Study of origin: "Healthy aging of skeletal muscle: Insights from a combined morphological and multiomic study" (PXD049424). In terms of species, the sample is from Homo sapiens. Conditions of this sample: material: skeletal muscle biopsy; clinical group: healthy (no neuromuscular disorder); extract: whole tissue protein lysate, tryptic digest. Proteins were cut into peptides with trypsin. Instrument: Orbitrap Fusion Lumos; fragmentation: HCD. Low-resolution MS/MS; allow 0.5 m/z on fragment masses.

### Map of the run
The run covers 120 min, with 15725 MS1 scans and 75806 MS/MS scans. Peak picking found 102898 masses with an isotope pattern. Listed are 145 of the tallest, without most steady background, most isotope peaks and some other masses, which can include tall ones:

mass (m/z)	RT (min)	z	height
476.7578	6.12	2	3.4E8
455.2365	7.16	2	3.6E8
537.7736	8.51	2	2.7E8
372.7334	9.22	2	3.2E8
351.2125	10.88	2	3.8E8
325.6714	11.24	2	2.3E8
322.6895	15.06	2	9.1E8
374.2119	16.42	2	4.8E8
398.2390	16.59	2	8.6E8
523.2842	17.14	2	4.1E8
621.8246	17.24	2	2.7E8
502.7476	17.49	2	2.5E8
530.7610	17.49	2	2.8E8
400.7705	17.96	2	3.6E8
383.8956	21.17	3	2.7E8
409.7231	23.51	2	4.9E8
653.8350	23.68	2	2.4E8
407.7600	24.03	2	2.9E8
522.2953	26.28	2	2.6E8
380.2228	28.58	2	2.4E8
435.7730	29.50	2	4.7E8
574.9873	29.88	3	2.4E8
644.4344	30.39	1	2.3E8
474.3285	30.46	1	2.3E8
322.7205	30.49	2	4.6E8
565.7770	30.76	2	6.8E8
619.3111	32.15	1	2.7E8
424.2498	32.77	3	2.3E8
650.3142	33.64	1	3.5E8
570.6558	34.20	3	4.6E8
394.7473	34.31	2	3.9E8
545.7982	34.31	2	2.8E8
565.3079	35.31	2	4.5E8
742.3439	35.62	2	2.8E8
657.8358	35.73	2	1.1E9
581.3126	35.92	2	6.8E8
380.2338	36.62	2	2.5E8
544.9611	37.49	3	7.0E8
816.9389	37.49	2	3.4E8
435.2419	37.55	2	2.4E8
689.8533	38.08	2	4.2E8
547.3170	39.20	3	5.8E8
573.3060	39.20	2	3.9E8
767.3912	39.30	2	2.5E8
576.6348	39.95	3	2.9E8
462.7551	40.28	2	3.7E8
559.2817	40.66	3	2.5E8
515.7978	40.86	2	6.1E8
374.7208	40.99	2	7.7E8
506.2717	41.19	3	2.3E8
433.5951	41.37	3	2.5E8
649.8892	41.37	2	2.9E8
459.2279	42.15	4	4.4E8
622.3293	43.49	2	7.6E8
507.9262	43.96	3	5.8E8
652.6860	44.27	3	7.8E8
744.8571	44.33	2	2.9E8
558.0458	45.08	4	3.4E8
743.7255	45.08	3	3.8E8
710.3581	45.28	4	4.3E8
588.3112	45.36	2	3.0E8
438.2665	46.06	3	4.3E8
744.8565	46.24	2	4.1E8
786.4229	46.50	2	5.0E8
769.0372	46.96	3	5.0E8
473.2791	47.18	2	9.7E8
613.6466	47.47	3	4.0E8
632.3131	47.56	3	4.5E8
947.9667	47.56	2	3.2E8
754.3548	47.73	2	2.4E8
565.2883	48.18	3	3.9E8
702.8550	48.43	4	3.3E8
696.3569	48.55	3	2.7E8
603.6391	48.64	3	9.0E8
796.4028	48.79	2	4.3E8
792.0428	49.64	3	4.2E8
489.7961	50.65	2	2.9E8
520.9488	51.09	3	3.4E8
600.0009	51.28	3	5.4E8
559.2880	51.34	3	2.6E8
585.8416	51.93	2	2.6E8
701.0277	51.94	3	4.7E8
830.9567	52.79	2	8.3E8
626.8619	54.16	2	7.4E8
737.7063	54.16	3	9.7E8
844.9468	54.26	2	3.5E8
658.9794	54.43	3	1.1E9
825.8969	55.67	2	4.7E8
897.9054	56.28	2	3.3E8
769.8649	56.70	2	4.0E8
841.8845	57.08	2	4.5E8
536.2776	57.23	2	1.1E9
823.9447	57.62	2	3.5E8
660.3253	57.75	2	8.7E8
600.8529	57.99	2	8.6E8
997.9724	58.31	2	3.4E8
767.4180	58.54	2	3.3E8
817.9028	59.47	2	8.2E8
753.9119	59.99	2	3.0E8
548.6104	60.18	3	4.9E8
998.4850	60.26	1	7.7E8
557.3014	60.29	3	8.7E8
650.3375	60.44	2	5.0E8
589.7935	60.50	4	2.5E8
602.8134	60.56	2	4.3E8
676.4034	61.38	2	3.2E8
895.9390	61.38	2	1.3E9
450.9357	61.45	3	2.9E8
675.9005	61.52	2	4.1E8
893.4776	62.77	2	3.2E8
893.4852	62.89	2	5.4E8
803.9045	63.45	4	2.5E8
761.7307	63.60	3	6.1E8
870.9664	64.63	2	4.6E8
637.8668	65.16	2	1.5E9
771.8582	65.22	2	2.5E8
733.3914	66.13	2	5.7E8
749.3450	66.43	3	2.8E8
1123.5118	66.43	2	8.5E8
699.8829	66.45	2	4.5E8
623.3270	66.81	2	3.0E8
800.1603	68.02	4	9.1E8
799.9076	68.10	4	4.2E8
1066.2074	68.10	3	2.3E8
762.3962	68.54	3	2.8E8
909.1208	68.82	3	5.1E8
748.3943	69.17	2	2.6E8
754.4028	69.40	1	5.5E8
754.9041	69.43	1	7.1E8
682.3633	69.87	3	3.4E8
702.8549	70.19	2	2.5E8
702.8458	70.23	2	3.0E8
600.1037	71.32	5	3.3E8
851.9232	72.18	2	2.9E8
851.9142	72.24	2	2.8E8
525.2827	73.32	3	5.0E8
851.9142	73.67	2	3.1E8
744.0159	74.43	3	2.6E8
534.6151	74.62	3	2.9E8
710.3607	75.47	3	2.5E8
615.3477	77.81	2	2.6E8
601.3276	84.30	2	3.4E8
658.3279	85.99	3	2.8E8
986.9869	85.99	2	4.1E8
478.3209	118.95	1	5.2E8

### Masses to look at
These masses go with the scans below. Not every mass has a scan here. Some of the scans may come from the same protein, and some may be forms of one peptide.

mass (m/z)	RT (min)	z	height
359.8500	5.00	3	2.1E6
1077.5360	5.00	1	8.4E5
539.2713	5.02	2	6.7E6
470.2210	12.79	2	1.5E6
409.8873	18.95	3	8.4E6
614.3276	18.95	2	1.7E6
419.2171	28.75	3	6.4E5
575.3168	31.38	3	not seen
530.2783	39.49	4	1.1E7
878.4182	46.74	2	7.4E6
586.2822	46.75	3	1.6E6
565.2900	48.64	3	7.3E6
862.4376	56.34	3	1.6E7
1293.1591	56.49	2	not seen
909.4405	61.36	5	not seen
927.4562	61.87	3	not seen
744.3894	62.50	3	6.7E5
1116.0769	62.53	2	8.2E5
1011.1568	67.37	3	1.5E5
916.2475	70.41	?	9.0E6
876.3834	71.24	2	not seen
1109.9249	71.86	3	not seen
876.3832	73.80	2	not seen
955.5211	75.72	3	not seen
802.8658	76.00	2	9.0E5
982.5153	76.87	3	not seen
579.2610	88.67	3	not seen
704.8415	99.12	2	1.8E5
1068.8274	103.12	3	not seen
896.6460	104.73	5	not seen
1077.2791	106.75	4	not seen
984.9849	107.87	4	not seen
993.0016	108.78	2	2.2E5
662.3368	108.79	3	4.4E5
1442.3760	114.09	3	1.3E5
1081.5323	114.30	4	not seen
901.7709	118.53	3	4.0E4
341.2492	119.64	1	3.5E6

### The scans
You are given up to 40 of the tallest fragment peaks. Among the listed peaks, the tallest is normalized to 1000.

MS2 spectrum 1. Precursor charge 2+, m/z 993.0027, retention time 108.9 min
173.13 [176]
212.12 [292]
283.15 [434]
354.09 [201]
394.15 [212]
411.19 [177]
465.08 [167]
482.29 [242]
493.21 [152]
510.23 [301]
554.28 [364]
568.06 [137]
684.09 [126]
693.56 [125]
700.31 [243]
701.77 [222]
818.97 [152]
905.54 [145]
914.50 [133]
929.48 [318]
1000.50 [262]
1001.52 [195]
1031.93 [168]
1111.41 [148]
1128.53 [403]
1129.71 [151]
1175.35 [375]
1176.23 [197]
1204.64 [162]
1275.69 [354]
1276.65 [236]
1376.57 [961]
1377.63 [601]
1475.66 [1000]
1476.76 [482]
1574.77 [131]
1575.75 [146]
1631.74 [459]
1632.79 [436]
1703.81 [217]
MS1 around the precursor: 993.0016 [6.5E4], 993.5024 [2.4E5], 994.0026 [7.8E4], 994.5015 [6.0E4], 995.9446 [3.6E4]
Ions assigned: 554.28 -> y4, 929.48 -> y7 +FID, 1000.50 -> y8 +A, 1128.53 -> y9 +Q, 1275.69 -> y10 +F, 1376.57 -> y11 +T, 1475.66 -> y12 +V, 1574.77 -> y13 +V, 1631.74 -> y14 +G, 212.12 -> b2 +PN, 283.15 -> b3 +A, 354.09 -> b4 +A, 411.19 -> b5 +G, 510.23 -> b6 +V, 394.15 -> b5-NH3, 493.21 -> b6-NH3, 482.29 -> a6, 1001.52 -> y8 isotope, 1129.71 -> y9 isotope, 1276.65 -> y10 isotope, 1377.63 -> y11 isotope, 1476.76 -> y12 isotope, 1575.75 -> y13 isotope, 1632.79 -> y14 isotope
Suggested sequence: PNAAGVVTFQAFIDFMTR (99%)
From: Alpha-actinin-3 (ACTN3, Q08043)

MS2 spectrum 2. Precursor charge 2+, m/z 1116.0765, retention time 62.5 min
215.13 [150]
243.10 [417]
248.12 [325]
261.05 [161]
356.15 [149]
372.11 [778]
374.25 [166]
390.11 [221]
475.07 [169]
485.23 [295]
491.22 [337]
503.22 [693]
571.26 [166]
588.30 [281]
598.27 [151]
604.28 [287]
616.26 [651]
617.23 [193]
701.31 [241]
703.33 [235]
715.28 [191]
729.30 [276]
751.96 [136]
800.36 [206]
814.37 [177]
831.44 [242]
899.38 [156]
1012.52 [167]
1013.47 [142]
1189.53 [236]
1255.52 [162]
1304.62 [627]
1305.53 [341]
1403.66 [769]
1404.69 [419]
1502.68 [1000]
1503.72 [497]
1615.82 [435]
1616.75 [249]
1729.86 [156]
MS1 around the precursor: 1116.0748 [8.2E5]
Ions assigned: 248.12 -> y2 +TK, 491.22 -> y5 +GAD, 604.28 -> y6 +I, 703.33 -> y7 +V, 831.44 -> y8 +K, 1189.53 -> y11 +END, 1304.62 -> y12 +D, 1403.66 -> y13 +V, 1502.68 -> y14 +V, 751.96 -> y14^2+, 1615.82 -> y15 +I, 243.10 -> b2 +LE, 372.11 -> b3 +E, 503.22 -> b4 +M, 616.26 -> b5 +L, 729.30 -> b6 +I, 485.23 -> b4-H2O, 598.27 -> b5-H2O, 215.13 -> a2, 475.07 -> a4, 588.30 -> a5, 701.31 -> a6, 800.36 -> a7, 814.37 -> b14^2+ or y8-NH3, 899.38 -> b16^2+ or a8, 617.23 -> b5 isotope, 1305.53 -> y12 isotope, 1404.69 -> y13 isotope, 1503.72 -> y14 isotope, 1616.75 -> y15 isotope
Suggested sequence: LEEMLIVVDENDKVIGADTK (99%)
From: Isopentenyl-diphosphate delta-isomerase 2 (IDI2, Q9BXS1)

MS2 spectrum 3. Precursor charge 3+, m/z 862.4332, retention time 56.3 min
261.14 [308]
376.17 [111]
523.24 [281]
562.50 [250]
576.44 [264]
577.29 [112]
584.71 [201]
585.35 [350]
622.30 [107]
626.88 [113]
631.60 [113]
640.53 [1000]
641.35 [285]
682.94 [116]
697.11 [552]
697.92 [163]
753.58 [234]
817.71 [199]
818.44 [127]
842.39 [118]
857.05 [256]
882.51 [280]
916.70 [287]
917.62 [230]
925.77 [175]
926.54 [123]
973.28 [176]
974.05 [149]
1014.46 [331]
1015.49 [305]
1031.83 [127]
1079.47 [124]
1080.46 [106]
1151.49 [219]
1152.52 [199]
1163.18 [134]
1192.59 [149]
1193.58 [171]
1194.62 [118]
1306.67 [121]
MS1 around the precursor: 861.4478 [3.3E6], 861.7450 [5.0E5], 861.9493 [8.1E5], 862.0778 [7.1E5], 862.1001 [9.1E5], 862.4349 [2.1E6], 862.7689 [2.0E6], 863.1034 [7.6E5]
Ions assigned: 261.14 -> y2 +NK, 376.17 -> y3 +D, 523.24 -> y4 +F, 622.30 -> y5 +V, 1080.46 -> y9, 1193.58 -> y10 +L, 1306.67 -> y11 +L, 842.39 -> b7, 1014.46 -> b9 +GD, 1151.49 -> b10 +H, 576.44 -> b10^2+, 640.53 -> b11^2+ +Q, 697.11 -> b12^2+ +L, 753.58 -> b13^2+ +L, 817.71 -> b14^2+ +Q(+0.98), 925.77 -> b16^2+ +ES, 1031.83 -> b18^2+ +LV, 1163.18 -> b20^2+ +FD, 882.51 -> b15^2+ or b8-NH3, 1152.52 -> b10 isotope, 1194.62 -> y10 isotope
Suggested sequence: TNIDRLEGDHQLLQ(+0.98)ESLVFDNK (75%); TNIDRLEGDHQ(+0.98)LLQESLVFDNK (10%); another sequence or form (15%)
From: Alpha-actinin-3 (ACTN3, Q08043)

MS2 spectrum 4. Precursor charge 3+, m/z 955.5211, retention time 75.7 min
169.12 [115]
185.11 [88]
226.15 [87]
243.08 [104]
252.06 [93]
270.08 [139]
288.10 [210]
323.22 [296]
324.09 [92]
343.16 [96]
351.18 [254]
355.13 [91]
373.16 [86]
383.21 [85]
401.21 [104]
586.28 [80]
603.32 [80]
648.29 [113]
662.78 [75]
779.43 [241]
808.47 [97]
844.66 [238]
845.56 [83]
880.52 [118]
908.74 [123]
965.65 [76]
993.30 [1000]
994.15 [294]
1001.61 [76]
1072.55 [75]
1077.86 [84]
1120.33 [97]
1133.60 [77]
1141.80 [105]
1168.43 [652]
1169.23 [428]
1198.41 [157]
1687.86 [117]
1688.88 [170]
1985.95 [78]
Ions assigned: nothing assigned
Suggested sequence: unidentified

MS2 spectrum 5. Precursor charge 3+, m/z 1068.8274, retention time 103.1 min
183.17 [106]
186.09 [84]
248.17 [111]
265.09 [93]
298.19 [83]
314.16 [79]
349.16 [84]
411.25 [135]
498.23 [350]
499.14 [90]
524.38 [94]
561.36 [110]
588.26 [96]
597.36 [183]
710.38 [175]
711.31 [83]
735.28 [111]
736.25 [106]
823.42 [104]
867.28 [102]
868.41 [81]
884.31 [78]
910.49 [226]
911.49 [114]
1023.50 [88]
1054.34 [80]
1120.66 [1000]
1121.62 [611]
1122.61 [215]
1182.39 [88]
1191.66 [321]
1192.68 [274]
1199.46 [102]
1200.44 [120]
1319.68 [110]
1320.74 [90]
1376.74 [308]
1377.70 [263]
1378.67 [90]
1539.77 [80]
Ions assigned: 248.17 -> y2 +TK, 411.25 -> y3 +Y, 498.23 -> y4 +S, 597.36 -> y5 +V, 710.38 -> y6 +L, 823.42 -> y7 +L, 910.49 -> y8 +S, 1023.50 -> y9 +L, 1120.66 -> y10 +P, 1191.66 -> y11 +A, 1319.68 -> y12 +Q, 1376.74 -> y13 +G, 1539.77 -> y14 +Y, 884.31 -> b7, 1199.46 -> b9 +WE, 588.26 -> b5-H2O, 735.28 -> b6-H2O, 867.28 -> b7-NH3, 265.09 -> a2, 1182.39 -> b9-NH3 or b20-H2O^2+, 499.14 -> y4 isotope, 711.31 -> y6 isotope, 911.49 -> y8 isotope, 1121.62 -> y10 isotope, 1192.68 -> y11 isotope, 1320.74 -> y12 isotope, 1377.70 -> y13 isotope
Suggested sequence: EYANQFMWEYSTN(+0.98)YGQAPLSLLVSYTK (35%); EYANQFMWEYSTNYGQ(+0.98)APLSLLVSYTK (20%); EYANQFMWEYSTNYGQAPLSLLVSYTK via the M+1 peak (10%); EYAN(+0.98)QFMWEYSTNYGQAPLSLLVSYTK (5%); another sequence or form (30%)
From: Vitamin D-binding protein (GC, P02774), if the peptide is right

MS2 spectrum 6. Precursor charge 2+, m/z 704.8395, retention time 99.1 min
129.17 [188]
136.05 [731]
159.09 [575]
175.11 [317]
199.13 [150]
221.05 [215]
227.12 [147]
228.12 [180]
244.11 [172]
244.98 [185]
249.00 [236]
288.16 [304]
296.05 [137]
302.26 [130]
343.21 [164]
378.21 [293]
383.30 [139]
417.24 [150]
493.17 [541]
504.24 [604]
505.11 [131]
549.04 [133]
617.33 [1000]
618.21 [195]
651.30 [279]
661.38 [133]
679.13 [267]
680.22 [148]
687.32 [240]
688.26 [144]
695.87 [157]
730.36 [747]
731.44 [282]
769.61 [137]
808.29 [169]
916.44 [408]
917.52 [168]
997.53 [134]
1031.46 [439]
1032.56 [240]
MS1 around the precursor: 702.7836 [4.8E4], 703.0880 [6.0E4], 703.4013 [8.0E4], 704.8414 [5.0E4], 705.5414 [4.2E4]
Ions assigned: 175.11 -> y1 +R, 288.16 -> y2 +I, 417.24 -> y3 +E, 504.24 -> y4 +S, 617.33 -> y5 +L, 730.36 -> y6 +L, 916.44 -> y7 +W, 1031.46 -> y8 +D, 249.00 -> b2 +(+27.99)-GY, 378.21 -> b3 +E, 493.17 -> b4 +D, 679.13 -> b5 +W, 221.05 -> a2, 695.87 -> precursor-H2O^2+, 136.05 -> Y immonium, 159.09 -> W immonium, 505.11 -> y4 isotope, 618.21 -> y5 isotope, 680.22 -> b5 isotope, 731.44 -> y6 isotope, 917.52 -> y7 isotope, 1032.56 -> y8 isotope
Suggested sequence: (+27.99)-GYEDWLLSEIR (85%); another sequence or form (15%)
From: Alpha-actinin-3 (ACTN3, Q08043)

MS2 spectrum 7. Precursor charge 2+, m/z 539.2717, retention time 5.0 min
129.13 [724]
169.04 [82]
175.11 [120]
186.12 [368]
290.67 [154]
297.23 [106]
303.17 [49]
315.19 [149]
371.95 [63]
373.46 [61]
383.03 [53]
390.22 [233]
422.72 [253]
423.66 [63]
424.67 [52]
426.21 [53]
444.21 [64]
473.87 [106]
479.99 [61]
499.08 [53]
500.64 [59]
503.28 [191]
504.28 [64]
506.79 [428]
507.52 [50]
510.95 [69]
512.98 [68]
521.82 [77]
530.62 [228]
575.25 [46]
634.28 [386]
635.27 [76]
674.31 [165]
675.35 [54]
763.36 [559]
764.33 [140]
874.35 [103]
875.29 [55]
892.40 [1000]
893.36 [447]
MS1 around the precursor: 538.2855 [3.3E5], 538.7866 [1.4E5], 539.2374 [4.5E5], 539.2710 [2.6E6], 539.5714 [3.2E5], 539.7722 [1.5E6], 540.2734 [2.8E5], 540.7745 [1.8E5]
Ions assigned: 175.11 -> y1 +R, 303.17 -> y2 +Q, 390.22 -> y3 +S, 503.28 -> y4 +L, 634.28 -> y5 +M, 763.36 -> y6 +E, 892.40 -> y7 +E, 510.95 -> y8^2+ +K, 186.12 -> b2 +GK, 315.19 -> b3 +E, 444.21 -> b4 +E, 575.25 -> b5 +M, 874.35 -> y7-H2O, 169.04 -> b2-NH3, 297.23 -> b3-H2O, 426.21 -> b4-H2O, 504.28 -> y4 isotope, 635.27 -> y5 isotope, 764.33 -> y6 isotope, 893.36 -> y7 isotope
Suggested sequence: GKEEMLSQR (99%)
From: Alpha-actinin-3 (ACTN3, Q08043)

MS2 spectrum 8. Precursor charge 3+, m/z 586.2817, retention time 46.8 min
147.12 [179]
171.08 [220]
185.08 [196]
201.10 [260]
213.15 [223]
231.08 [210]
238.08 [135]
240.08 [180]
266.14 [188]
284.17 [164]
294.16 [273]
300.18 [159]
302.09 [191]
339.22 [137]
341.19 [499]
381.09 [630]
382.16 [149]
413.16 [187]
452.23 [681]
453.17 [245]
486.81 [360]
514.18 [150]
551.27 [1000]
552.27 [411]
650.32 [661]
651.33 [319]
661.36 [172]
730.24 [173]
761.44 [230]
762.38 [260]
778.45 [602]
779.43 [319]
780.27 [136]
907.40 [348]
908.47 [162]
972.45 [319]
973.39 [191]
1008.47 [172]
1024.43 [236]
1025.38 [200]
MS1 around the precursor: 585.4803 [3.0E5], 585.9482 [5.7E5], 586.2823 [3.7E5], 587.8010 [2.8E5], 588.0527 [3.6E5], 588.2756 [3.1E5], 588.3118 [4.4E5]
Ions assigned: 147.12 -> y1 +K, 294.16 -> y2 +F, 381.09 -> y3 +S, 452.23 -> y4 +A, 551.27 -> y5 +V, 650.32 -> y6 +V, 778.45 -> y7 +Q, 907.40 -> y8 +E, 1008.47 -> y9 +T, 231.08 -> b2 +ET, 302.09 -> b3 +A, 761.44 -> y7-NH3, 284.17 -> b3-H2O, 413.16 -> b4-H2O, 514.18 -> b5-H2O, 730.24 -> b7-H2O, 382.16 -> y3 isotope, 453.17 -> y4 isotope, 552.27 -> y5 isotope, 651.33 -> y6 isotope, 779.43 -> y7 isotope, 908.47 -> y8 isotope
Suggested sequence: ETAETDTTEQVVASFK via the M+1 peak (99%)
From: Alpha-actinin-3 (ACTN3, Q08043)

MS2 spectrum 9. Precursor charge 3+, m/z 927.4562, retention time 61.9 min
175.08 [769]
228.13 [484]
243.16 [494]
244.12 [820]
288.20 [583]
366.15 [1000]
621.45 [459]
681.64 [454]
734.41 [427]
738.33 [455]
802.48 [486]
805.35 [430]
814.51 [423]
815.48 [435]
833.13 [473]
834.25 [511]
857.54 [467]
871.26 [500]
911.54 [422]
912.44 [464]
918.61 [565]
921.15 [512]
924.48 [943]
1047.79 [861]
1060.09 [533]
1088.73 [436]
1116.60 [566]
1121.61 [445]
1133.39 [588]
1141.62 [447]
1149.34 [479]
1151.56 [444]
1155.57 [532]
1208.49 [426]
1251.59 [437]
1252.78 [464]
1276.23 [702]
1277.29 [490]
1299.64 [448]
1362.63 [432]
Ions assigned: 175.08 -> y1 +R, 1133.39 -> y10, 681.64 -> y12^2+ +LD, 924.48 -> y16^2+, 1151.56 -> y21^2+, 1208.49 -> y22^2+ +I, 366.15 -> b3 +VEH, 621.45 -> b6 +IAA, 734.41 -> b7 +L, 805.35 -> b8 +A, 802.48 -> b22^3+
Suggested sequence: VEHIAALAQELN(+0.98)ELDYHEAASVNSR (45%); VEHIAALAQELNELDYHEAASVN(+0.98)SR (10%); VEHIAALAQ(+0.98)ELNELDYHEAASVNSR (10%); another sequence or form (35%)
From: Alpha-actinin-3 (ACTN3, Q08043), if the peptide is right

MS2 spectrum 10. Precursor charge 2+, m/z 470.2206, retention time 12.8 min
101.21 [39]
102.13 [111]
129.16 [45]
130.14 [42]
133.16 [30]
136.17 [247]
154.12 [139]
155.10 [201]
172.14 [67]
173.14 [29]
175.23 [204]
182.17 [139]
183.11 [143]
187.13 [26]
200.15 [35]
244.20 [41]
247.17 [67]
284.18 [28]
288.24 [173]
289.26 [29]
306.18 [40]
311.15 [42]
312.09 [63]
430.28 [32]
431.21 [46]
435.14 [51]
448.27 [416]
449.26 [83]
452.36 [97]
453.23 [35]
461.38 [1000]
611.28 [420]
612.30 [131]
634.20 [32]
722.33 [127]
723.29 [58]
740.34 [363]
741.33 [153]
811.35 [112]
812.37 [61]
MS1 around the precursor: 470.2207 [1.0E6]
Ions assigned: 175.23 -> y1 +R, 288.24 -> y2 +I, 448.27 -> y3 +C(+57.02), 611.28 -> y4 +Y, 306.18 -> y4^2+, 740.34 -> y5 +E, 811.35 -> y6 +A, 200.15 -> b2 +QA, 430.28 -> y3-H2O, 431.21 -> y3-NH3, 722.33 -> y5-H2O, 182.17 -> b2-H2O, 183.11 -> b2-NH3, 311.15 -> b3-H2O, 312.09 -> b3-NH3, 634.20 -> b5-H2O, 101.21 -> a1, 172.14 -> a2, 461.38 -> precursor-H2O^2+, 136.17 -> Y immonium, 449.26 -> y3 isotope, 612.30 -> y4 isotope, 741.33 -> y5 isotope, 812.37 -> y6 isotope
Suggested sequence: QAEYC(+57.02)IR (99%)
From: Alpha-actinin-3 (ACTN3, Q08043)

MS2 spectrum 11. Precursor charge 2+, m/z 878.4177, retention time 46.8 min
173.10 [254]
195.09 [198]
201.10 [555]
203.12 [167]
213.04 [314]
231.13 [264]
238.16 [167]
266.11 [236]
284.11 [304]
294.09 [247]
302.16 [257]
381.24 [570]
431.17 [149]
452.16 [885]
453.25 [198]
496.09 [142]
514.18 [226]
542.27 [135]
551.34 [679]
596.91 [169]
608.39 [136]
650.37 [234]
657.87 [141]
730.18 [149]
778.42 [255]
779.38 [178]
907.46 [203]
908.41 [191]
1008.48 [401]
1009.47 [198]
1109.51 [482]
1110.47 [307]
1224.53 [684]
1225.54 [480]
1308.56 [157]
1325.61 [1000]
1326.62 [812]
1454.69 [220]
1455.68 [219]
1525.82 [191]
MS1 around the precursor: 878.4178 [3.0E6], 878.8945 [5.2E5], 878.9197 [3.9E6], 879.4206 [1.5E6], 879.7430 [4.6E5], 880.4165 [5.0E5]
Ions assigned: 294.09 -> y2 +FK, 381.24 -> y3 +S, 452.16 -> y4 +A, 551.34 -> y5 +V, 650.37 -> y6 +V, 778.42 -> y7 +Q, 907.46 -> y8 +E, 1008.48 -> y9 +T, 1109.51 -> y10 +T, 1224.53 -> y11 +D, 1325.61 -> y12 +T, 1454.69 -> y13 +E, 1525.82 -> y14 +A, 231.13 -> b2 +ET, 302.16 -> b3 +A, 431.17 -> b4 +E, 1308.56 -> y12-NH3, 213.04 -> b2-H2O, 284.11 -> b3-H2O, 514.18 -> b5-H2O, 730.18 -> b7-H2O, 203.12 -> a2, 453.25 -> y4 isotope, 1009.47 -> y9 isotope, 1110.47 -> y10 isotope, 1225.54 -> y11 isotope, 1326.62 -> y12 isotope, 1455.68 -> y13 isotope
Suggested sequence: ETAETDTTEQVVASFK (99%)
From: Alpha-actinin-3 (ACTN3, Q08043)

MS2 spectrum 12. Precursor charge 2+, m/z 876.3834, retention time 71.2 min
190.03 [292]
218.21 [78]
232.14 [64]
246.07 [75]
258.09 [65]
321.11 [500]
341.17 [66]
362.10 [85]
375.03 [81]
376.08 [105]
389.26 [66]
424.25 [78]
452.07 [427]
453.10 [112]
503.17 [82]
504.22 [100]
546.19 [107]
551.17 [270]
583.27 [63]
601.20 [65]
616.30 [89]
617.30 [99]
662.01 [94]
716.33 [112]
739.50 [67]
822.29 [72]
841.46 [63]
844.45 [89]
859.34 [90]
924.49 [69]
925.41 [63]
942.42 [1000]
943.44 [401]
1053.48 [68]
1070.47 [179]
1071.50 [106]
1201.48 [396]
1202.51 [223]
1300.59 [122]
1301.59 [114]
Ions assigned: 232.14 -> y2 +GR, 546.19 -> y6, 716.33 -> y8 +GL, 942.42 -> y10 +PE, 1070.47 -> y11 +Q, 1201.48 -> y12 +M, 601.20 -> y12^2+, 1300.59 -> y13 +V, 190.03 -> b1 +(+42.01)-M(+15.99), 321.11 -> b2 +M, 452.07 -> b3 +M, 551.17 -> b4 +V, 924.49 -> y10-H2O, 1053.48 -> y11-NH3, 424.25 -> a3, 453.10 -> b3 isotope, 943.44 -> y10 isotope, 1071.50 -> y11 isotope, 1202.51 -> y12 isotope, 1301.59 -> y13 isotope
Suggested sequence: (+42.01)-M(+15.99)MMVMQPEGLGAGEGR (90%); (+42.01)-MM(+15.99)MVMQPEGLGAGEGR (5%)
From: Alpha-actinin-3 (ACTN3, Q08043)

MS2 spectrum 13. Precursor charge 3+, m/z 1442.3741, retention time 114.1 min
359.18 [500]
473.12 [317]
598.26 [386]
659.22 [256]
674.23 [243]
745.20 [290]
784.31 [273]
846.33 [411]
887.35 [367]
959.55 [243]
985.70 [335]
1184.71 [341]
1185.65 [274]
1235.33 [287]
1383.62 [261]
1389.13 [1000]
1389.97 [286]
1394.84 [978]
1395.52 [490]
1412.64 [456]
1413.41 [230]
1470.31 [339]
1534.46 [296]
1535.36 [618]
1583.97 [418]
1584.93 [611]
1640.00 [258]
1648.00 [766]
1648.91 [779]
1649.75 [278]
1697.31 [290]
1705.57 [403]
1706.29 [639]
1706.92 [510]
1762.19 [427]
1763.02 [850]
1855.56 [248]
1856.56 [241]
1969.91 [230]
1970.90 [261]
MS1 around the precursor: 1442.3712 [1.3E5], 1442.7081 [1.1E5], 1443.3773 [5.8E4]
Ions assigned: 674.23 -> y5, 745.20 -> y6 +A, 846.33 -> y7 +T, 959.55 -> y8 +L, 1969.91 -> y17, 985.70 -> y17^2+, 1184.71 -> y20^2+ +WLV, 1412.64 -> y24^2+, 1534.46 -> y26^2+ +ED, 1583.97 -> y27^2+ +V, 1648.00 -> y29^2+ +GA, 1705.57 -> y30^2+ +D, 1762.19 -> y31^2+ +L, 598.26 -> b6-NH3, 784.31 -> b7-NH3 or y20-H2O^3+, 1394.84 -> b25-H2O^2+ or y36^3+, 1970.90 -> y17 isotope
Suggested sequence: AAPFNNWLDGAVEDLQDVWLVHSVEETQSLLTAHDQFK via the M+2 peak (65%); AAPFNNWLDGAVEDLQ(+0.98)DVWLVHSVEETQSLLTAHDQFK via the M+1 peak (15%); AAPFNNWLDGAVEDLQDVWLVHSVEETQ(+0.98)SLLTAHDQFK via the M+1 peak (5%)
From: Alpha-actinin-3 (ACTN3, Q08043)

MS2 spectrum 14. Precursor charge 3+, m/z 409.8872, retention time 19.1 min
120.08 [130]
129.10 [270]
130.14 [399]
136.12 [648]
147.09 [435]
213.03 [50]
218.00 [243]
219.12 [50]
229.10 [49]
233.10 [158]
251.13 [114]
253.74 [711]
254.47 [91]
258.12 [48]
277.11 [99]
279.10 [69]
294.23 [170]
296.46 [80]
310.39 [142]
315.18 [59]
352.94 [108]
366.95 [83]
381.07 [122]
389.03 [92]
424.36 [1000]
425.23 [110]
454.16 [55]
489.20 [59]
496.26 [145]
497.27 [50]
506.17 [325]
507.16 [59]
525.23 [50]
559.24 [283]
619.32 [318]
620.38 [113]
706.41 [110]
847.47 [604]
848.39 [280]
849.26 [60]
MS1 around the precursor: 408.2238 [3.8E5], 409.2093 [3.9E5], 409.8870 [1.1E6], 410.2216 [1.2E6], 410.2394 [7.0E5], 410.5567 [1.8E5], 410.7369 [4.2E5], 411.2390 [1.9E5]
Ions assigned: 147.09 -> y1 +K, 218.00 -> y2 +A, 381.07 -> y3 +Y, 496.26 -> y4 +D, 294.23 -> b2 +HR, 253.74 -> b4^2+ +PD, 619.32 -> b5 +L, 310.39 -> b5^2+, 366.95 -> b6^2+ +I, 847.47 -> b7 +D, 424.36 -> b7^2+, 129.10 -> y1-H2O, 277.11 -> b2-NH3, 489.20 -> b4-NH3, 506.17 -> b4 or b8^2+, 136.12 -> Y immonium, 497.27 -> y4 isotope, 620.38 -> b5 isotope, 848.39 -> b7 isotope
Suggested sequence: HRPDLIDYAK (99%)
From: Alpha-actinin-3 (ACTN3, Q08043)

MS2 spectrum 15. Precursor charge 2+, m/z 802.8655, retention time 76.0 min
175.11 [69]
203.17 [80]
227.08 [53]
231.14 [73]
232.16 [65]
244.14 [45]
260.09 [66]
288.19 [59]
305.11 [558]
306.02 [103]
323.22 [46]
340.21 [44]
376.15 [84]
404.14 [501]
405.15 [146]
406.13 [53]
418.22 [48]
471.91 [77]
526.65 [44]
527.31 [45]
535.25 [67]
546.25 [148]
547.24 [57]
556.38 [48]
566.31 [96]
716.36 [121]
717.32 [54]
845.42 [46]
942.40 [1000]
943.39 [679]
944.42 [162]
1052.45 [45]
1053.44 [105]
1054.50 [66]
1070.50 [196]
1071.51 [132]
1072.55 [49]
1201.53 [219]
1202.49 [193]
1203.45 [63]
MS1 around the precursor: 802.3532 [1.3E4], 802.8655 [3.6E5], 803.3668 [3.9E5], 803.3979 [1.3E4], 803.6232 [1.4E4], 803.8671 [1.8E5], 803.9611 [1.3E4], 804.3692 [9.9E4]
Relative to scan 12, the neutral mass is about 147.04 Da lighter. Recurring here: scan 12's y2, y6, y8, y10, y11 and y12. Shifted by that mass: that scan's b3 to 305.11 (b2 here), b4 to 404.14 (b3 here).
Ions assigned: 175.11 -> y1 +R, 232.16 -> y2 +G, 418.22 -> y4 +GE, 546.25 -> y6 +GA, 716.36 -> y8 +GL, 845.42 -> y9 +E, 942.40 -> y10 +P, 471.91 -> y10^2+, 1070.50 -> y11 +Q, 1201.53 -> y12 +M, 305.11 -> b2 +(+42.01)-MM, 404.14 -> b3 +V, 535.25 -> b4 +M, 1052.45 -> y11-H2O, 1053.44 -> y11-NH3, 376.15 -> a3, 405.15 -> b3 isotope, 547.24 -> y6 isotope, 717.32 -> y8 isotope, 943.39 -> y10 isotope, 1054.50 -> y11-NH3 isotope, 1071.51 -> y11 isotope, 1202.49 -> y12 isotope
Suggested sequence: (+42.01)-MMVMQPEGLGAGEGR (99%)
From: Alpha-actinin-3 (ACTN3, Q08043)

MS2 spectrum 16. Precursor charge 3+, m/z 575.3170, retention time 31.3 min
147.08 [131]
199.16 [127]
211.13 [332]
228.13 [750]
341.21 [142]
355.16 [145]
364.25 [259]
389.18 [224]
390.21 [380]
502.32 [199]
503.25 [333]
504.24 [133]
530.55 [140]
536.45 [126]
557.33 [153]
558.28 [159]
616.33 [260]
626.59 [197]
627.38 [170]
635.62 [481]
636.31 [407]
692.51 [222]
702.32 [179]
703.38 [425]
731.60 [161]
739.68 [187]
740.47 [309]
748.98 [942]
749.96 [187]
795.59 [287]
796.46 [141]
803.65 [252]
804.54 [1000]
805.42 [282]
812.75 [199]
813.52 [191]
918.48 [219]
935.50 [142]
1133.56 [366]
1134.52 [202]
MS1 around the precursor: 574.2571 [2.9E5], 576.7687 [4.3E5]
Ions assigned: 147.08 -> y1 +K, 390.21 -> y3 +NT(+27.99), 503.25 -> y4 +I, 616.33 -> y5 +L, 703.38 -> y6 +S, 804.54 -> y7 +T, 918.48 -> y8 +N, 1133.56 -> y10 +SQ, 635.62 -> y11^2+ +H, 692.51 -> y12^2+ +L, 748.98 -> y13^2+ +L, 812.75 -> y14^2+ +Q, 228.13 -> b2 +VQ, 341.21 -> b3 +L, 558.28 -> y10-H2O^2+, 211.13 -> b2-NH3, 502.32 -> b9-H2O^2+, 504.24 -> y4 isotope, 805.42 -> y7 isotope, 1134.52 -> y10 isotope
Suggested sequence: VQLLHSQNTSLINT(+27.99)K (90%)
From: Myosin-13 (MYH13, Q9UKX3)

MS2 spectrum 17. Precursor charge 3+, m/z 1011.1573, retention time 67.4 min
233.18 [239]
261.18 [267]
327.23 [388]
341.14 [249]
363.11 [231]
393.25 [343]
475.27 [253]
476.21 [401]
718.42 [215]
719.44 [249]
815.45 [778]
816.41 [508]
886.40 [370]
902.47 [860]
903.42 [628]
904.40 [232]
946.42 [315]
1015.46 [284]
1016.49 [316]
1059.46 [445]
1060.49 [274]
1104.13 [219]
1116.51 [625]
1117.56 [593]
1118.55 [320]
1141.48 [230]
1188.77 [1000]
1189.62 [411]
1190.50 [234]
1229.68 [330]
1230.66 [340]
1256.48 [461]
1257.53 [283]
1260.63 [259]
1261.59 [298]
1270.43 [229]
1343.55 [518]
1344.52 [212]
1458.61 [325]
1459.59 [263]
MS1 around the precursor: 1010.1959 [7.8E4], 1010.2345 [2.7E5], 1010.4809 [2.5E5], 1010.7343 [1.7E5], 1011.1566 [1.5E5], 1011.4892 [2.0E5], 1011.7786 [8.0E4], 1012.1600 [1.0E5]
Ions assigned: 475.27 -> y4, 718.42 -> y6 +QD, 815.45 -> y7 +P, 902.47 -> y8 +S, 1015.46 -> y9 +L, 1116.51 -> y10 +T, 1229.68 -> y11 +I, 393.25 -> b3 +IC(+47.98)Q, 1260.63 -> y22-H2O^2+, 476.21 -> b4-H2O, 816.41 -> y7 isotope, 903.42 -> y8 isotope
Suggested sequence: IC(+47.98)QTYGLRPC(+57.02)STNPYITLSPQDINTK (35%); another sequence or form (65%)
From: Alpha-actinin-3 (ACTN3, Q08043), if the peptide is right

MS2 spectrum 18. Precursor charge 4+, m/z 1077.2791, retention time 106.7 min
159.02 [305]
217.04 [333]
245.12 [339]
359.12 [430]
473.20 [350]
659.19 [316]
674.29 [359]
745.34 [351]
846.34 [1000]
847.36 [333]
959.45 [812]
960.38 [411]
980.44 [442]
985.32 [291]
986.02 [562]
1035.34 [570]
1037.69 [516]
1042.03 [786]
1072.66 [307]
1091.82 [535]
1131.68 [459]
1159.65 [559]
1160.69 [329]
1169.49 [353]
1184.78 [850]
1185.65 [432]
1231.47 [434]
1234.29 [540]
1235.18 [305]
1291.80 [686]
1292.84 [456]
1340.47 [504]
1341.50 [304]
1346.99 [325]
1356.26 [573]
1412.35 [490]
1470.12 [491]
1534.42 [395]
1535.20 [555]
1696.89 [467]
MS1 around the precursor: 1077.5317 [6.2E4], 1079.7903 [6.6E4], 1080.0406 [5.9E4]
Ions assigned: nothing assigned
Suggested sequence: not identified

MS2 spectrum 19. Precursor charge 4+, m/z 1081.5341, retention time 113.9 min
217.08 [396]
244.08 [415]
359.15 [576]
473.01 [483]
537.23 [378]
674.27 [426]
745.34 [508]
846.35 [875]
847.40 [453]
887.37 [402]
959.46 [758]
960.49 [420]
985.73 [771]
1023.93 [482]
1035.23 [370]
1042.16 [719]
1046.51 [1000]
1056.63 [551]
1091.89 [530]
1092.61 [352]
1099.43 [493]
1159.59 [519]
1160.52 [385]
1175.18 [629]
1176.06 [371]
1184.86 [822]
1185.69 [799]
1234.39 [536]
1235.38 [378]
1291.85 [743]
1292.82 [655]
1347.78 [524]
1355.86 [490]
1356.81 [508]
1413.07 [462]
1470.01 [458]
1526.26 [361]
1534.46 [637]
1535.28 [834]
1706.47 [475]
Ions assigned: 537.23 -> y4, 674.27 -> y5 +H, 745.34 -> y6 +A, 846.35 -> y7 +T, 959.46 -> y8 +L, 1159.59 -> y10 +SL, 985.73 -> y17^2+, 1035.23 -> y18^2+ +V, 1091.89 -> y19^2+ +L, 1184.86 -> y20^2+ +W, 1234.39 -> y21^2+ +V, 1291.85 -> y22^2+ +D, 1355.86 -> y23^2+ +Q, 1470.01 -> y25^2+ +DL, 1534.46 -> y26^2+ +E, 1175.18 -> y31^3+, 847.40 -> y7 isotope, 960.49 -> y8 isotope, 1160.52 -> y10 isotope
Suggested sequence: AAPFNNWLDGAVEDLQDVWLVHSVEETQSLLTAHDQFK (90%)
From: Alpha-actinin-3 (ACTN3, Q08043)

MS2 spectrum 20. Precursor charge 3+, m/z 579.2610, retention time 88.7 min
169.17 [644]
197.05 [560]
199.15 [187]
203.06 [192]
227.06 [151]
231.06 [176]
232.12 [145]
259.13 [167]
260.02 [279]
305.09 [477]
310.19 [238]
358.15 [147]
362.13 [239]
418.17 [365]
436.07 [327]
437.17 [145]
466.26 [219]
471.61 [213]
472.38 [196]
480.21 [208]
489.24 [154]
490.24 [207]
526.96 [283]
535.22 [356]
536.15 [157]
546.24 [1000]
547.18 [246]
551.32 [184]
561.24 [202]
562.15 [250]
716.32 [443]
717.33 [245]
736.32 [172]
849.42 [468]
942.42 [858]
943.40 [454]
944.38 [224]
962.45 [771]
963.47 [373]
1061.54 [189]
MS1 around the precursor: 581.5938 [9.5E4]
Against scan 12, the neutral mass is about 15.99 Da lighter. Shared peaks include that scan's y2, y6 and y10. Moved by the same mass: scan 12's b2 to 305.09, b3 to 436.07, b4 to 535.22.
Ions assigned: 232.12 -> y2 +GR, 418.17 -> y4 +GE, 489.24 -> y5 +A, 546.24 -> y6 +G, 942.42 -> y10, 471.61 -> y10^2+, 305.09 -> b2 +(+42.01)-MM, 436.07 -> b3 +M, 535.22 -> b4 +V, 526.96 -> y11-H2O^2+, 716.32 -> y8 or y14^2+, 536.15 -> b4 isotope, 547.18 -> y6 isotope, 943.40 -> y10 isotope
Suggested sequence: (+42.01)-MMMVMQPEGLGAGEGR (99%)
From: Alpha-actinin-3 (ACTN3, Q08043)

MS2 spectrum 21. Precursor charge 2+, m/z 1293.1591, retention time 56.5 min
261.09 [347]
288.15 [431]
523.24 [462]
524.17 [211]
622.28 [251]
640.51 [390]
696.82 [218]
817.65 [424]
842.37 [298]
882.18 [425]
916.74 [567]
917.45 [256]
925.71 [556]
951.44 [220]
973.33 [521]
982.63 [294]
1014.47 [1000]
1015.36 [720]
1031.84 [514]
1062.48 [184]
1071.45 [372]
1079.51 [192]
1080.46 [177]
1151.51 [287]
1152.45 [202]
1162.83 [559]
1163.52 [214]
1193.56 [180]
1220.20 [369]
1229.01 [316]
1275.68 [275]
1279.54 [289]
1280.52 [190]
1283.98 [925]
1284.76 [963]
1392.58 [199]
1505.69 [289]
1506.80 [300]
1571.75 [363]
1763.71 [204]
Ions assigned: 261.09 -> y2 +NK, 523.24 -> y4 +FD, 622.28 -> y5 +V, 951.44 -> y8 +ESL, 1080.46 -> y9 +Q(+0.98), 1193.56 -> y10 +L, 1571.75 -> y13 +HQL, 1071.45 -> y18^2+, 842.37 -> b7, 1014.47 -> b9 +GD, 1151.51 -> b10 +H, 1279.54 -> b11 +Q, 640.51 -> b11^2+, 1392.58 -> b12 +L, 696.82 -> b12^2+, 1505.69 -> b13 +L, 1763.71 -> b15 +Q(+0.98)E, 982.63 -> b17^2+ +SL, 1163.52 -> b20^2+ +VFD, 1220.20 -> b21^2+ +N, 1062.48 -> y9-H2O or y18-H2O^2+, 1283.98 -> precursor-H2O^2+, 524.17 -> y4 isotope, 1015.36 -> b9 isotope, 1152.45 -> b10 isotope, 1280.52 -> b11 isotope, 1506.80 -> b13 isotope
Suggested sequence: TNIDRLEGDHQLLQ(+0.98)ESLVFDNK (75%); TNIDRLEGDHQLLQESLVFDNK via the M+1 peak (15%)
From: Alpha-actinin-3 (ACTN3, Q08043)

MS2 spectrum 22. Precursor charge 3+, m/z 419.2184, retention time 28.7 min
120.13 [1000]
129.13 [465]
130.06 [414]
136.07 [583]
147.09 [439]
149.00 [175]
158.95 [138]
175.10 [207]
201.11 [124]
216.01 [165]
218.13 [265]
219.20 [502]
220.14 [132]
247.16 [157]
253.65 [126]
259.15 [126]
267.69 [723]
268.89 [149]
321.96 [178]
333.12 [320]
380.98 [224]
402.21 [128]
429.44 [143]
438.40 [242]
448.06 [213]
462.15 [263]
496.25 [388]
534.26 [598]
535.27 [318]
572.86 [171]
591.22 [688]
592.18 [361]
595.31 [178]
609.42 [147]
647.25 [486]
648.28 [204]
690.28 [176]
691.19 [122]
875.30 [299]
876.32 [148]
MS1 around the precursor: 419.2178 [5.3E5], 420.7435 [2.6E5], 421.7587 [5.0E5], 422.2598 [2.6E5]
Compared with scan 14, the neutral mass is about 27.99 Da heavier. Shared peaks include that scan's y1, y2 and y4. Shifted by that mass, divided by the ion's charge: scan 14's b2 to 321.96, b4^2+ to 267.69, b5 to 647.25, b7 to 875.30, b7^2+ to 438.40.
Ions assigned: 147.09 -> y1 +K, 218.13 -> y2 +A, 496.25 -> y4 +DY, 609.42 -> y5 +I, 321.96 -> b2 +(+27.99)-HR, 534.26 -> b4 +PD, 267.69 -> b4^2+, 647.25 -> b5 +L, 875.30 -> b7 +ID, 438.40 -> b7^2+, 129.13 -> y1-H2O, 402.21 -> b3-NH3, 429.44 -> b7-H2O^2+, 201.11 -> y2-NH3 or b3-H2O^2+, 380.98 -> y3 or b6^2+, 136.07 -> Y immonium, 648.28 -> b5 isotope, 876.32 -> b7 isotope
Suggested sequence: (+27.99)-HRPDLIDYAK (85%); another sequence or form (15%)
From: Alpha-actinin-3 (ACTN3, Q08043)

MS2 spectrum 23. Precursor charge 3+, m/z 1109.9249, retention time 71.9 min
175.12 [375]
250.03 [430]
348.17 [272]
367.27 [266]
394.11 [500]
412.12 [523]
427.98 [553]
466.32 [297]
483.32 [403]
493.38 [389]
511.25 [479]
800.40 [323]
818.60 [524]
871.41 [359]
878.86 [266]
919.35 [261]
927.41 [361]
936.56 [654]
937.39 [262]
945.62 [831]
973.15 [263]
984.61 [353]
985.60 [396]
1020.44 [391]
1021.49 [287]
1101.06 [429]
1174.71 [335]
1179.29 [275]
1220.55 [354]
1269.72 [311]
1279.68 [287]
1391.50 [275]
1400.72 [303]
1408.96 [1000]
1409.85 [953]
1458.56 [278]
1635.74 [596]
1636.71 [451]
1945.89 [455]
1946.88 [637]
Ions assigned: 1020.44 -> y9, 1220.55 -> y11 +TV, 1945.89 -> y18, 1408.96 -> y28^2+, 1458.56 -> y29^2+ +V, 1635.74 -> y33^2+, 412.12 -> b5, 511.25 -> b6 +V, 348.17 -> b8^2+ +PS, 466.32 -> y4-H2O, 394.11 -> b5-H2O, 1021.49 -> y9 isotope, 1946.88 -> y18 isotope
Suggested sequence: GPSAVVPSTSTGGVALPITTAIETVNIHGDHSLK via the M+1 peak (55%); another sequence or form (45%)
From: Isoform 4 of Microtubule-associated protein 4 (MAP4, P27816-4), if the peptide is right

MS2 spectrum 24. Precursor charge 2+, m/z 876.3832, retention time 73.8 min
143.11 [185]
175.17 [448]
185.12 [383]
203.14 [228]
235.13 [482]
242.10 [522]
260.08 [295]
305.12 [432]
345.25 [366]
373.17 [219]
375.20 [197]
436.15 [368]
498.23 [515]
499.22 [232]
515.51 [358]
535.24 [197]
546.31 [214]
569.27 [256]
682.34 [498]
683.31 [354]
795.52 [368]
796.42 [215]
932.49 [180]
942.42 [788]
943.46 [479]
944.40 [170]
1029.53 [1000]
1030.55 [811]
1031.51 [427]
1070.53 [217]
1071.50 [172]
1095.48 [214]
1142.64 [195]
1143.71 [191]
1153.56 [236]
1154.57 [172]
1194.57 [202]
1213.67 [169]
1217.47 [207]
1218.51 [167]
The same precursor as scan 12, but 3 min later. A modification may sit on another residue here, which would move the fragments between the two sites. Shared peaks include scan 12's y6, y10 and y11.
Ions assigned: 175.17 -> y1 +R, 546.31 -> y6, 942.42 -> y10, 1070.53 -> y11 +Q, 1217.47 -> y12 +M(+15.99), 305.12 -> b2 +(+42.01)-MM, 436.15 -> b3 +M, 535.24 -> b4 +V, 682.34 -> b5 +M(+15.99), 943.46 -> y10 isotope, 1071.50 -> y11 isotope, 1218.51 -> y12 isotope
Suggested sequence: (+42.01)-MMMVM(+15.99)QPEGLGAGEGR (90%)
From: Alpha-actinin-3 (ACTN3, Q08043)

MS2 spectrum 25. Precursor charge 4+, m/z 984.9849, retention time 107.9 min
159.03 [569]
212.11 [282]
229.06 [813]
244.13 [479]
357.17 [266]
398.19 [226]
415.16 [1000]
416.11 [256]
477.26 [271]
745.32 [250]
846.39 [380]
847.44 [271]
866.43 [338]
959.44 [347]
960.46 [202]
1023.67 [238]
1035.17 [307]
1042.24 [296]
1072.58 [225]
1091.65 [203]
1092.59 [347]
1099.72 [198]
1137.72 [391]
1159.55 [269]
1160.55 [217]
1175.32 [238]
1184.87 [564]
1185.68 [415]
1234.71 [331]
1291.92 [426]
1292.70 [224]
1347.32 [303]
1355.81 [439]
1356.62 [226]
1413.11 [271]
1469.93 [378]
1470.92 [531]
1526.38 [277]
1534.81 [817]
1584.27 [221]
Compared with scan 19, this peptide measures about 386.20 Da lighter. Recurring here: scan 19's y8, y10, y18^2+, y19^2+, y20^2+, y22^2+, y23^2+ and y25^2+.
Ions assigned: 745.32 -> y6, 846.39 -> y7 +T, 959.44 -> y8 +L, 1072.58 -> y9 +L, 1159.55 -> y10 +S, 1035.17 -> y18^2+, 1091.65 -> y19^2+ +L, 1184.87 -> y20^2+ +W, 1291.92 -> y22^2+ +DV, 1355.81 -> y23^2+ +Q, 1469.93 -> y25^2+ +DL, 1584.27 -> y27^2+ +VE, 229.06 -> b2 +NN, 415.16 -> b3 +W, 398.19 -> b3-NH3, 212.11 -> b2-NH3 or y3^2+, 159.03 -> W immonium, 416.11 -> b3 isotope, 960.46 -> y8 isotope, 1160.55 -> y10 isotope
Suggested sequence: NNWLDGAVEDLQDVWLVHSVEETQSLLTAHDQFK (99%)
From: Alpha-actinin-3 (ACTN3, Q08043)

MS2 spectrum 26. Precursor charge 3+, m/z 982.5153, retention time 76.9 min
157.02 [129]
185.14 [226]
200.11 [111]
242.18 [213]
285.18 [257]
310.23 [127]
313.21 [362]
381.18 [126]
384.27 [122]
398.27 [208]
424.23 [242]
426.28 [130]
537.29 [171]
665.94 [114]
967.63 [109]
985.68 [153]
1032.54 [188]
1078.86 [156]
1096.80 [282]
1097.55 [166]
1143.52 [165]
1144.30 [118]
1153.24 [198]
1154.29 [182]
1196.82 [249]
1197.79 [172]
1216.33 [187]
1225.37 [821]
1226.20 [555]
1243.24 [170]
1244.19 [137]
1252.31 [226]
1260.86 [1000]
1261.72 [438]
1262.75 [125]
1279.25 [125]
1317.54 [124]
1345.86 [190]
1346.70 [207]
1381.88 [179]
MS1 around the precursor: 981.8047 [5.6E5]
Ions assigned: 310.23 -> y2 +YK, 424.23 -> y3 +N, 537.29 -> y4 +I, 967.63 -> y16^2+, 1096.80 -> y18^2+ +EE, 1153.24 -> y19^2+ +L, 1196.82 -> y20^2+ +S, 1225.37 -> y21^2+ +G, 1260.86 -> y22^2+ +A, 1317.54 -> y23^2+ +L, 1345.86 -> y24^2+ +G, 185.14 -> b2 +LA, 313.21 -> b4 +AG, 426.28 -> b5 +L, 1216.33 -> y21-H2O^2+, 285.18 -> a4, 398.27 -> a5, 157.02 -> a2 or b4^2+
Suggested sequence: LAAGLAGSLEEQMAGLRQQEQNIINYK (90%)
From: Alpha-actinin-3 (ACTN3, Q08043)

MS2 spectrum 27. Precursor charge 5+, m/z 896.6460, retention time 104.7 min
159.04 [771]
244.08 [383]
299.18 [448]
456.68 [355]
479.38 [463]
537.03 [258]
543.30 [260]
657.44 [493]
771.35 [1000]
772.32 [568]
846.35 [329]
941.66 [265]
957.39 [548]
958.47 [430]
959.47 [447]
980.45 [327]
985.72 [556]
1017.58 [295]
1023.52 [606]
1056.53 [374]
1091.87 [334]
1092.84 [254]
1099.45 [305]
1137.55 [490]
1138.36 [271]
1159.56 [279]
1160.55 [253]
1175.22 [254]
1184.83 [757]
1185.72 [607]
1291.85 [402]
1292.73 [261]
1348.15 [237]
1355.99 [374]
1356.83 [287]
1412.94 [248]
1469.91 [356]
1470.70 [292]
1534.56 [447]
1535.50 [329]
Against scan 19, this peptide measures about 156.09 Da heavier. Recurring here: that scan's y17^2+, y19^2+, y20^2+, y22^2+, y23^2+, y25^2+, y26^2+ and y31^3+.
Ions assigned: 846.35 -> y7, 959.47 -> y8 +L, 537.03 -> y9^2+ +L, 1159.56 -> y10 +S, 985.72 -> y17^2+, 1091.87 -> y19^2+ +LV, 1184.83 -> y20^2+ +W, 1291.85 -> y22^2+ +DV, 1355.99 -> y23^2+ +Q, 1469.91 -> y25^2+ +DL, 980.45 -> y25^3+, 1534.56 -> y26^2+ +E, 1023.52 -> y26^3+, 1137.55 -> y30^3+, 1175.22 -> y31^3+ +L, 299.18 -> b3 +RAA, 543.30 -> b5 +PF, 771.35 -> b7 +NN, 957.39 -> b8 +W, 479.38 -> b8^2+, 1056.53 -> b19^2+, 657.44 -> b12^2+ or b6, 1017.58 -> y26-NH3^3+ or y26-H2O^3+, 159.04 -> W immonium, 772.32 -> b7 isotope, 1160.55 -> y10 isotope
Suggested sequence: RAAPFNNWLDGAVEDLQDVWLVHSVEETQSLLTAHDQFK (99%)
From: Alpha-actinin-3 (ACTN3, Q08043)

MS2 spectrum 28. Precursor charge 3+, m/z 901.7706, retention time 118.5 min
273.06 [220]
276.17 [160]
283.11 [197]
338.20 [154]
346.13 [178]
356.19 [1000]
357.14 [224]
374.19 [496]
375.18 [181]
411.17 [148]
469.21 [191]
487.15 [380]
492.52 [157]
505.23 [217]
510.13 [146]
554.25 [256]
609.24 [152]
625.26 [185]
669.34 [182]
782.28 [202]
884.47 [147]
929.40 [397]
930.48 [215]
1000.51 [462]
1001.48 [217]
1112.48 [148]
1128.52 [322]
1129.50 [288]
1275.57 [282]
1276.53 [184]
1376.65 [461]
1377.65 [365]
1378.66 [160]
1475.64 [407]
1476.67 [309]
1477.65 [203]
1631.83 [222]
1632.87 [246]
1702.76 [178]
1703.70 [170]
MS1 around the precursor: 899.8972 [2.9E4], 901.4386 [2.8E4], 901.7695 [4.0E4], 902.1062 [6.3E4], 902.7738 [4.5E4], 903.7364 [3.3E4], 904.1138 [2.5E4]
Relative to scan 1, this peptide measures about 718.30 Da heavier. The peaks in common include scan 1's y4, y7, y8, y9, y10, y11, y12 and y14.
Ions assigned: 276.17 -> y2 +TR, 554.25 -> y4 +FM, 669.34 -> y5 +D, 782.28 -> y6 +I, 929.40 -> y7 +F, 1000.51 -> y8 +A, 1128.52 -> y9 +Q, 1275.57 -> y10 +F, 1376.65 -> y11 +T, 1475.64 -> y12 +V, 1631.83 -> y14 +GV, 1702.76 -> y15 +A, 273.06 -> b2 +(+27.99)-IM, 374.19 -> b3 +T, 505.23 -> b4 +M, 356.19 -> b3-H2O, 487.15 -> b4-H2O, 1112.48 -> b11-NH3, 346.13 -> a3, 357.14 -> b3-H2O isotope, 375.18 -> b3 isotope, 1276.53 -> y10 isotope, 1377.65 -> y11 isotope, 1476.67 -> y12 isotope, 1632.87 -> y14 isotope, 1703.70 -> y15 isotope
Suggested sequence: (+27.99)-IMTMVDPNAAGVVTFQAFIDFMTR (90%)
From: Alpha-actinin-3 (ACTN3, Q08043)

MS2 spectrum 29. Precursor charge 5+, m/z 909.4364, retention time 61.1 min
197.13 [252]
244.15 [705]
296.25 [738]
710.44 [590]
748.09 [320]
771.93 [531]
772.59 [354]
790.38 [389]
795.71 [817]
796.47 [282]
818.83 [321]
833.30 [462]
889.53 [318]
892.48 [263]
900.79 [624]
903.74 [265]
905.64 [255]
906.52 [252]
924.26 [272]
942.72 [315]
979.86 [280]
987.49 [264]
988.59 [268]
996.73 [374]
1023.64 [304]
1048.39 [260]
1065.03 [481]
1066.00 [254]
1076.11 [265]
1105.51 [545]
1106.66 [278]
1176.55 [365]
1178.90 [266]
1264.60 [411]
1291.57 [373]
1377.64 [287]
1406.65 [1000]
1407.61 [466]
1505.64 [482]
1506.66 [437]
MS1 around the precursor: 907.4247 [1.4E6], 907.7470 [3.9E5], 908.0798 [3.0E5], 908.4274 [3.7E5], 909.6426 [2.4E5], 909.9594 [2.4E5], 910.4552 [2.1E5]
Ions assigned: 833.30 -> y8, 924.26 -> y16^2+, 988.59 -> y17^2+ +Q, 979.86 -> y26^3+, 996.73 -> b17^2+, 1065.03 -> b18^2+ +H, 771.93 -> b20^3+ +IA, 795.71 -> b21^3+ +A, 942.72 -> b25^3+, 987.49 -> b17-H2O^2+
Suggested sequence: RHEAFESDLAAHQDRVEHIAALAQELN(+0.98)ELDYHEAASVNSR (30%); RHEAFESDLAAHQDRVEHIAALAQ(+0.98)ELNELDYHEAASVNSR (20%); RHEAFESDLAAHQDRVEHIAALAQELNELDYHEAASVNSR via the M+1 peak (10%); another sequence or form (40%)
From: Alpha-actinin-3 (ACTN3, Q08043), if the peptide is right

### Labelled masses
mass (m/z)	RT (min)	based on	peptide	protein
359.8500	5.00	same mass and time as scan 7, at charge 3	GKEEMLSQR	ACTN3
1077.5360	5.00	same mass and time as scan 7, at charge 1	GKEEMLSQR	ACTN3
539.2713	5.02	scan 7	GKEEMLSQR	ACTN3
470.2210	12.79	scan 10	QAEYC(+57.02)IR	ACTN3
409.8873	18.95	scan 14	HRPDLIDYAK	ACTN3
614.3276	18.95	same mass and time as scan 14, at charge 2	HRPDLIDYAK	ACTN3
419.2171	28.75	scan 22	(+27.99)-HRPDLIDYAK	ACTN3
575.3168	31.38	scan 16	VQLLHSQNTSLINT(+27.99)K	MYH13
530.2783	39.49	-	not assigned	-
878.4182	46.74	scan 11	ETAETDTTEQVVASFK	ACTN3
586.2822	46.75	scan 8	ETAETDTTEQVVASFK via the M+1 peak	ACTN3
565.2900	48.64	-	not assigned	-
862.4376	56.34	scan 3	TNIDRLEGDHQLLQ(+0.98)ESLVFDNK (site uncertain)	ACTN3
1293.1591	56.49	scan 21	TNIDRLEGDHQLLQ(+0.98)ESLVFDNK (uncertain)	ACTN3
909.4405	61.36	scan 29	RHEAFESDLAAHQDRVEHIAALAQELN(+0.98)ELDYHEAASVNSR (only a guess)	ACTN3, if the peptide is right
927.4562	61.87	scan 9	VEHIAALAQELN(+0.98)ELDYHEAASVNSR (only a guess)	ACTN3, if the peptide is right
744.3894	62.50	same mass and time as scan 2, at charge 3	LEEMLIVVDENDKVIGADTK	IDI2
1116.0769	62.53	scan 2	LEEMLIVVDENDKVIGADTK	IDI2
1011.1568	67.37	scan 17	IC(+47.98)QTYGLRPC(+57.02)STNPYITLSPQDINTK (only a guess)	ACTN3, if the peptide is right
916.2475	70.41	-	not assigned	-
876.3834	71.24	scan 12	(+42.01)-M(+15.99)MMVMQPEGLGAGEGR (site uncertain)	ACTN3
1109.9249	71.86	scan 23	GPSAVVPSTSTGGVALPITTAIETVNIHGDHSLK via the M+1 peak (uncertain)	MAP4, if the peptide is right
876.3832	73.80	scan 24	(+42.01)-MMMVM(+15.99)QPEGLGAGEGR	ACTN3
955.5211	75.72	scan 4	not assigned	-
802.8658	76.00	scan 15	(+42.01)-MMVMQPEGLGAGEGR	ACTN3
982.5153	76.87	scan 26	LAAGLAGSLEEQMAGLRQQEQNIINYK	ACTN3
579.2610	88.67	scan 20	(+42.01)-MMMVMQPEGLGAGEGR	ACTN3
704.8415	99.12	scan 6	(+27.99)-GYEDWLLSEIR	ACTN3
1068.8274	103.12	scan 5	EYANQFMWEYSTN(+0.98)YGQAPLSLLVSYTK (only a guess)	GC, if the peptide is right
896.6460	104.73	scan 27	RAAPFNNWLDGAVEDLQDVWLVHSVEETQSLLTAHDQFK	ACTN3
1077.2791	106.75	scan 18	not assigned	-
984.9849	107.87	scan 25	NNWLDGAVEDLQDVWLVHSVEETQSLLTAHDQFK	ACTN3
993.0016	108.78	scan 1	PNAAGVVTFQAFIDFMTR	ACTN3
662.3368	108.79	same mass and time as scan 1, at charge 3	PNAAGVVTFQAFIDFMTR	ACTN3
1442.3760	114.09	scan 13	AAPFNNWLDGAVEDLQDVWLVHSVEETQSLLTAHDQFK via the M+2 peak (uncertain)	ACTN3
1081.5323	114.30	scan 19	AAPFNNWLDGAVEDLQDVWLVHSVEETQSLLTAHDQFK	ACTN3
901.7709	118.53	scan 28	(+27.99)-IMTMVDPNAAGVVTFQAFIDFMTR	ACTN3
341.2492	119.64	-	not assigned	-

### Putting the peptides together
- Scans 1, 3, 6, 7, 8, 10, 11, 12, 13, 14, 15, 19, 20, 21, 22, 24, 25, 26, 27 and 28: 14 peptides of Alpha-actinin-3 (ACTN3, Q08043). These scans cover residues 1-16, 200-209, 391-401, 426-434, 531-569, 670-718, 804-843 and 865-871 of its 901 residues. Scans 9, 17 and 29 may belong here too.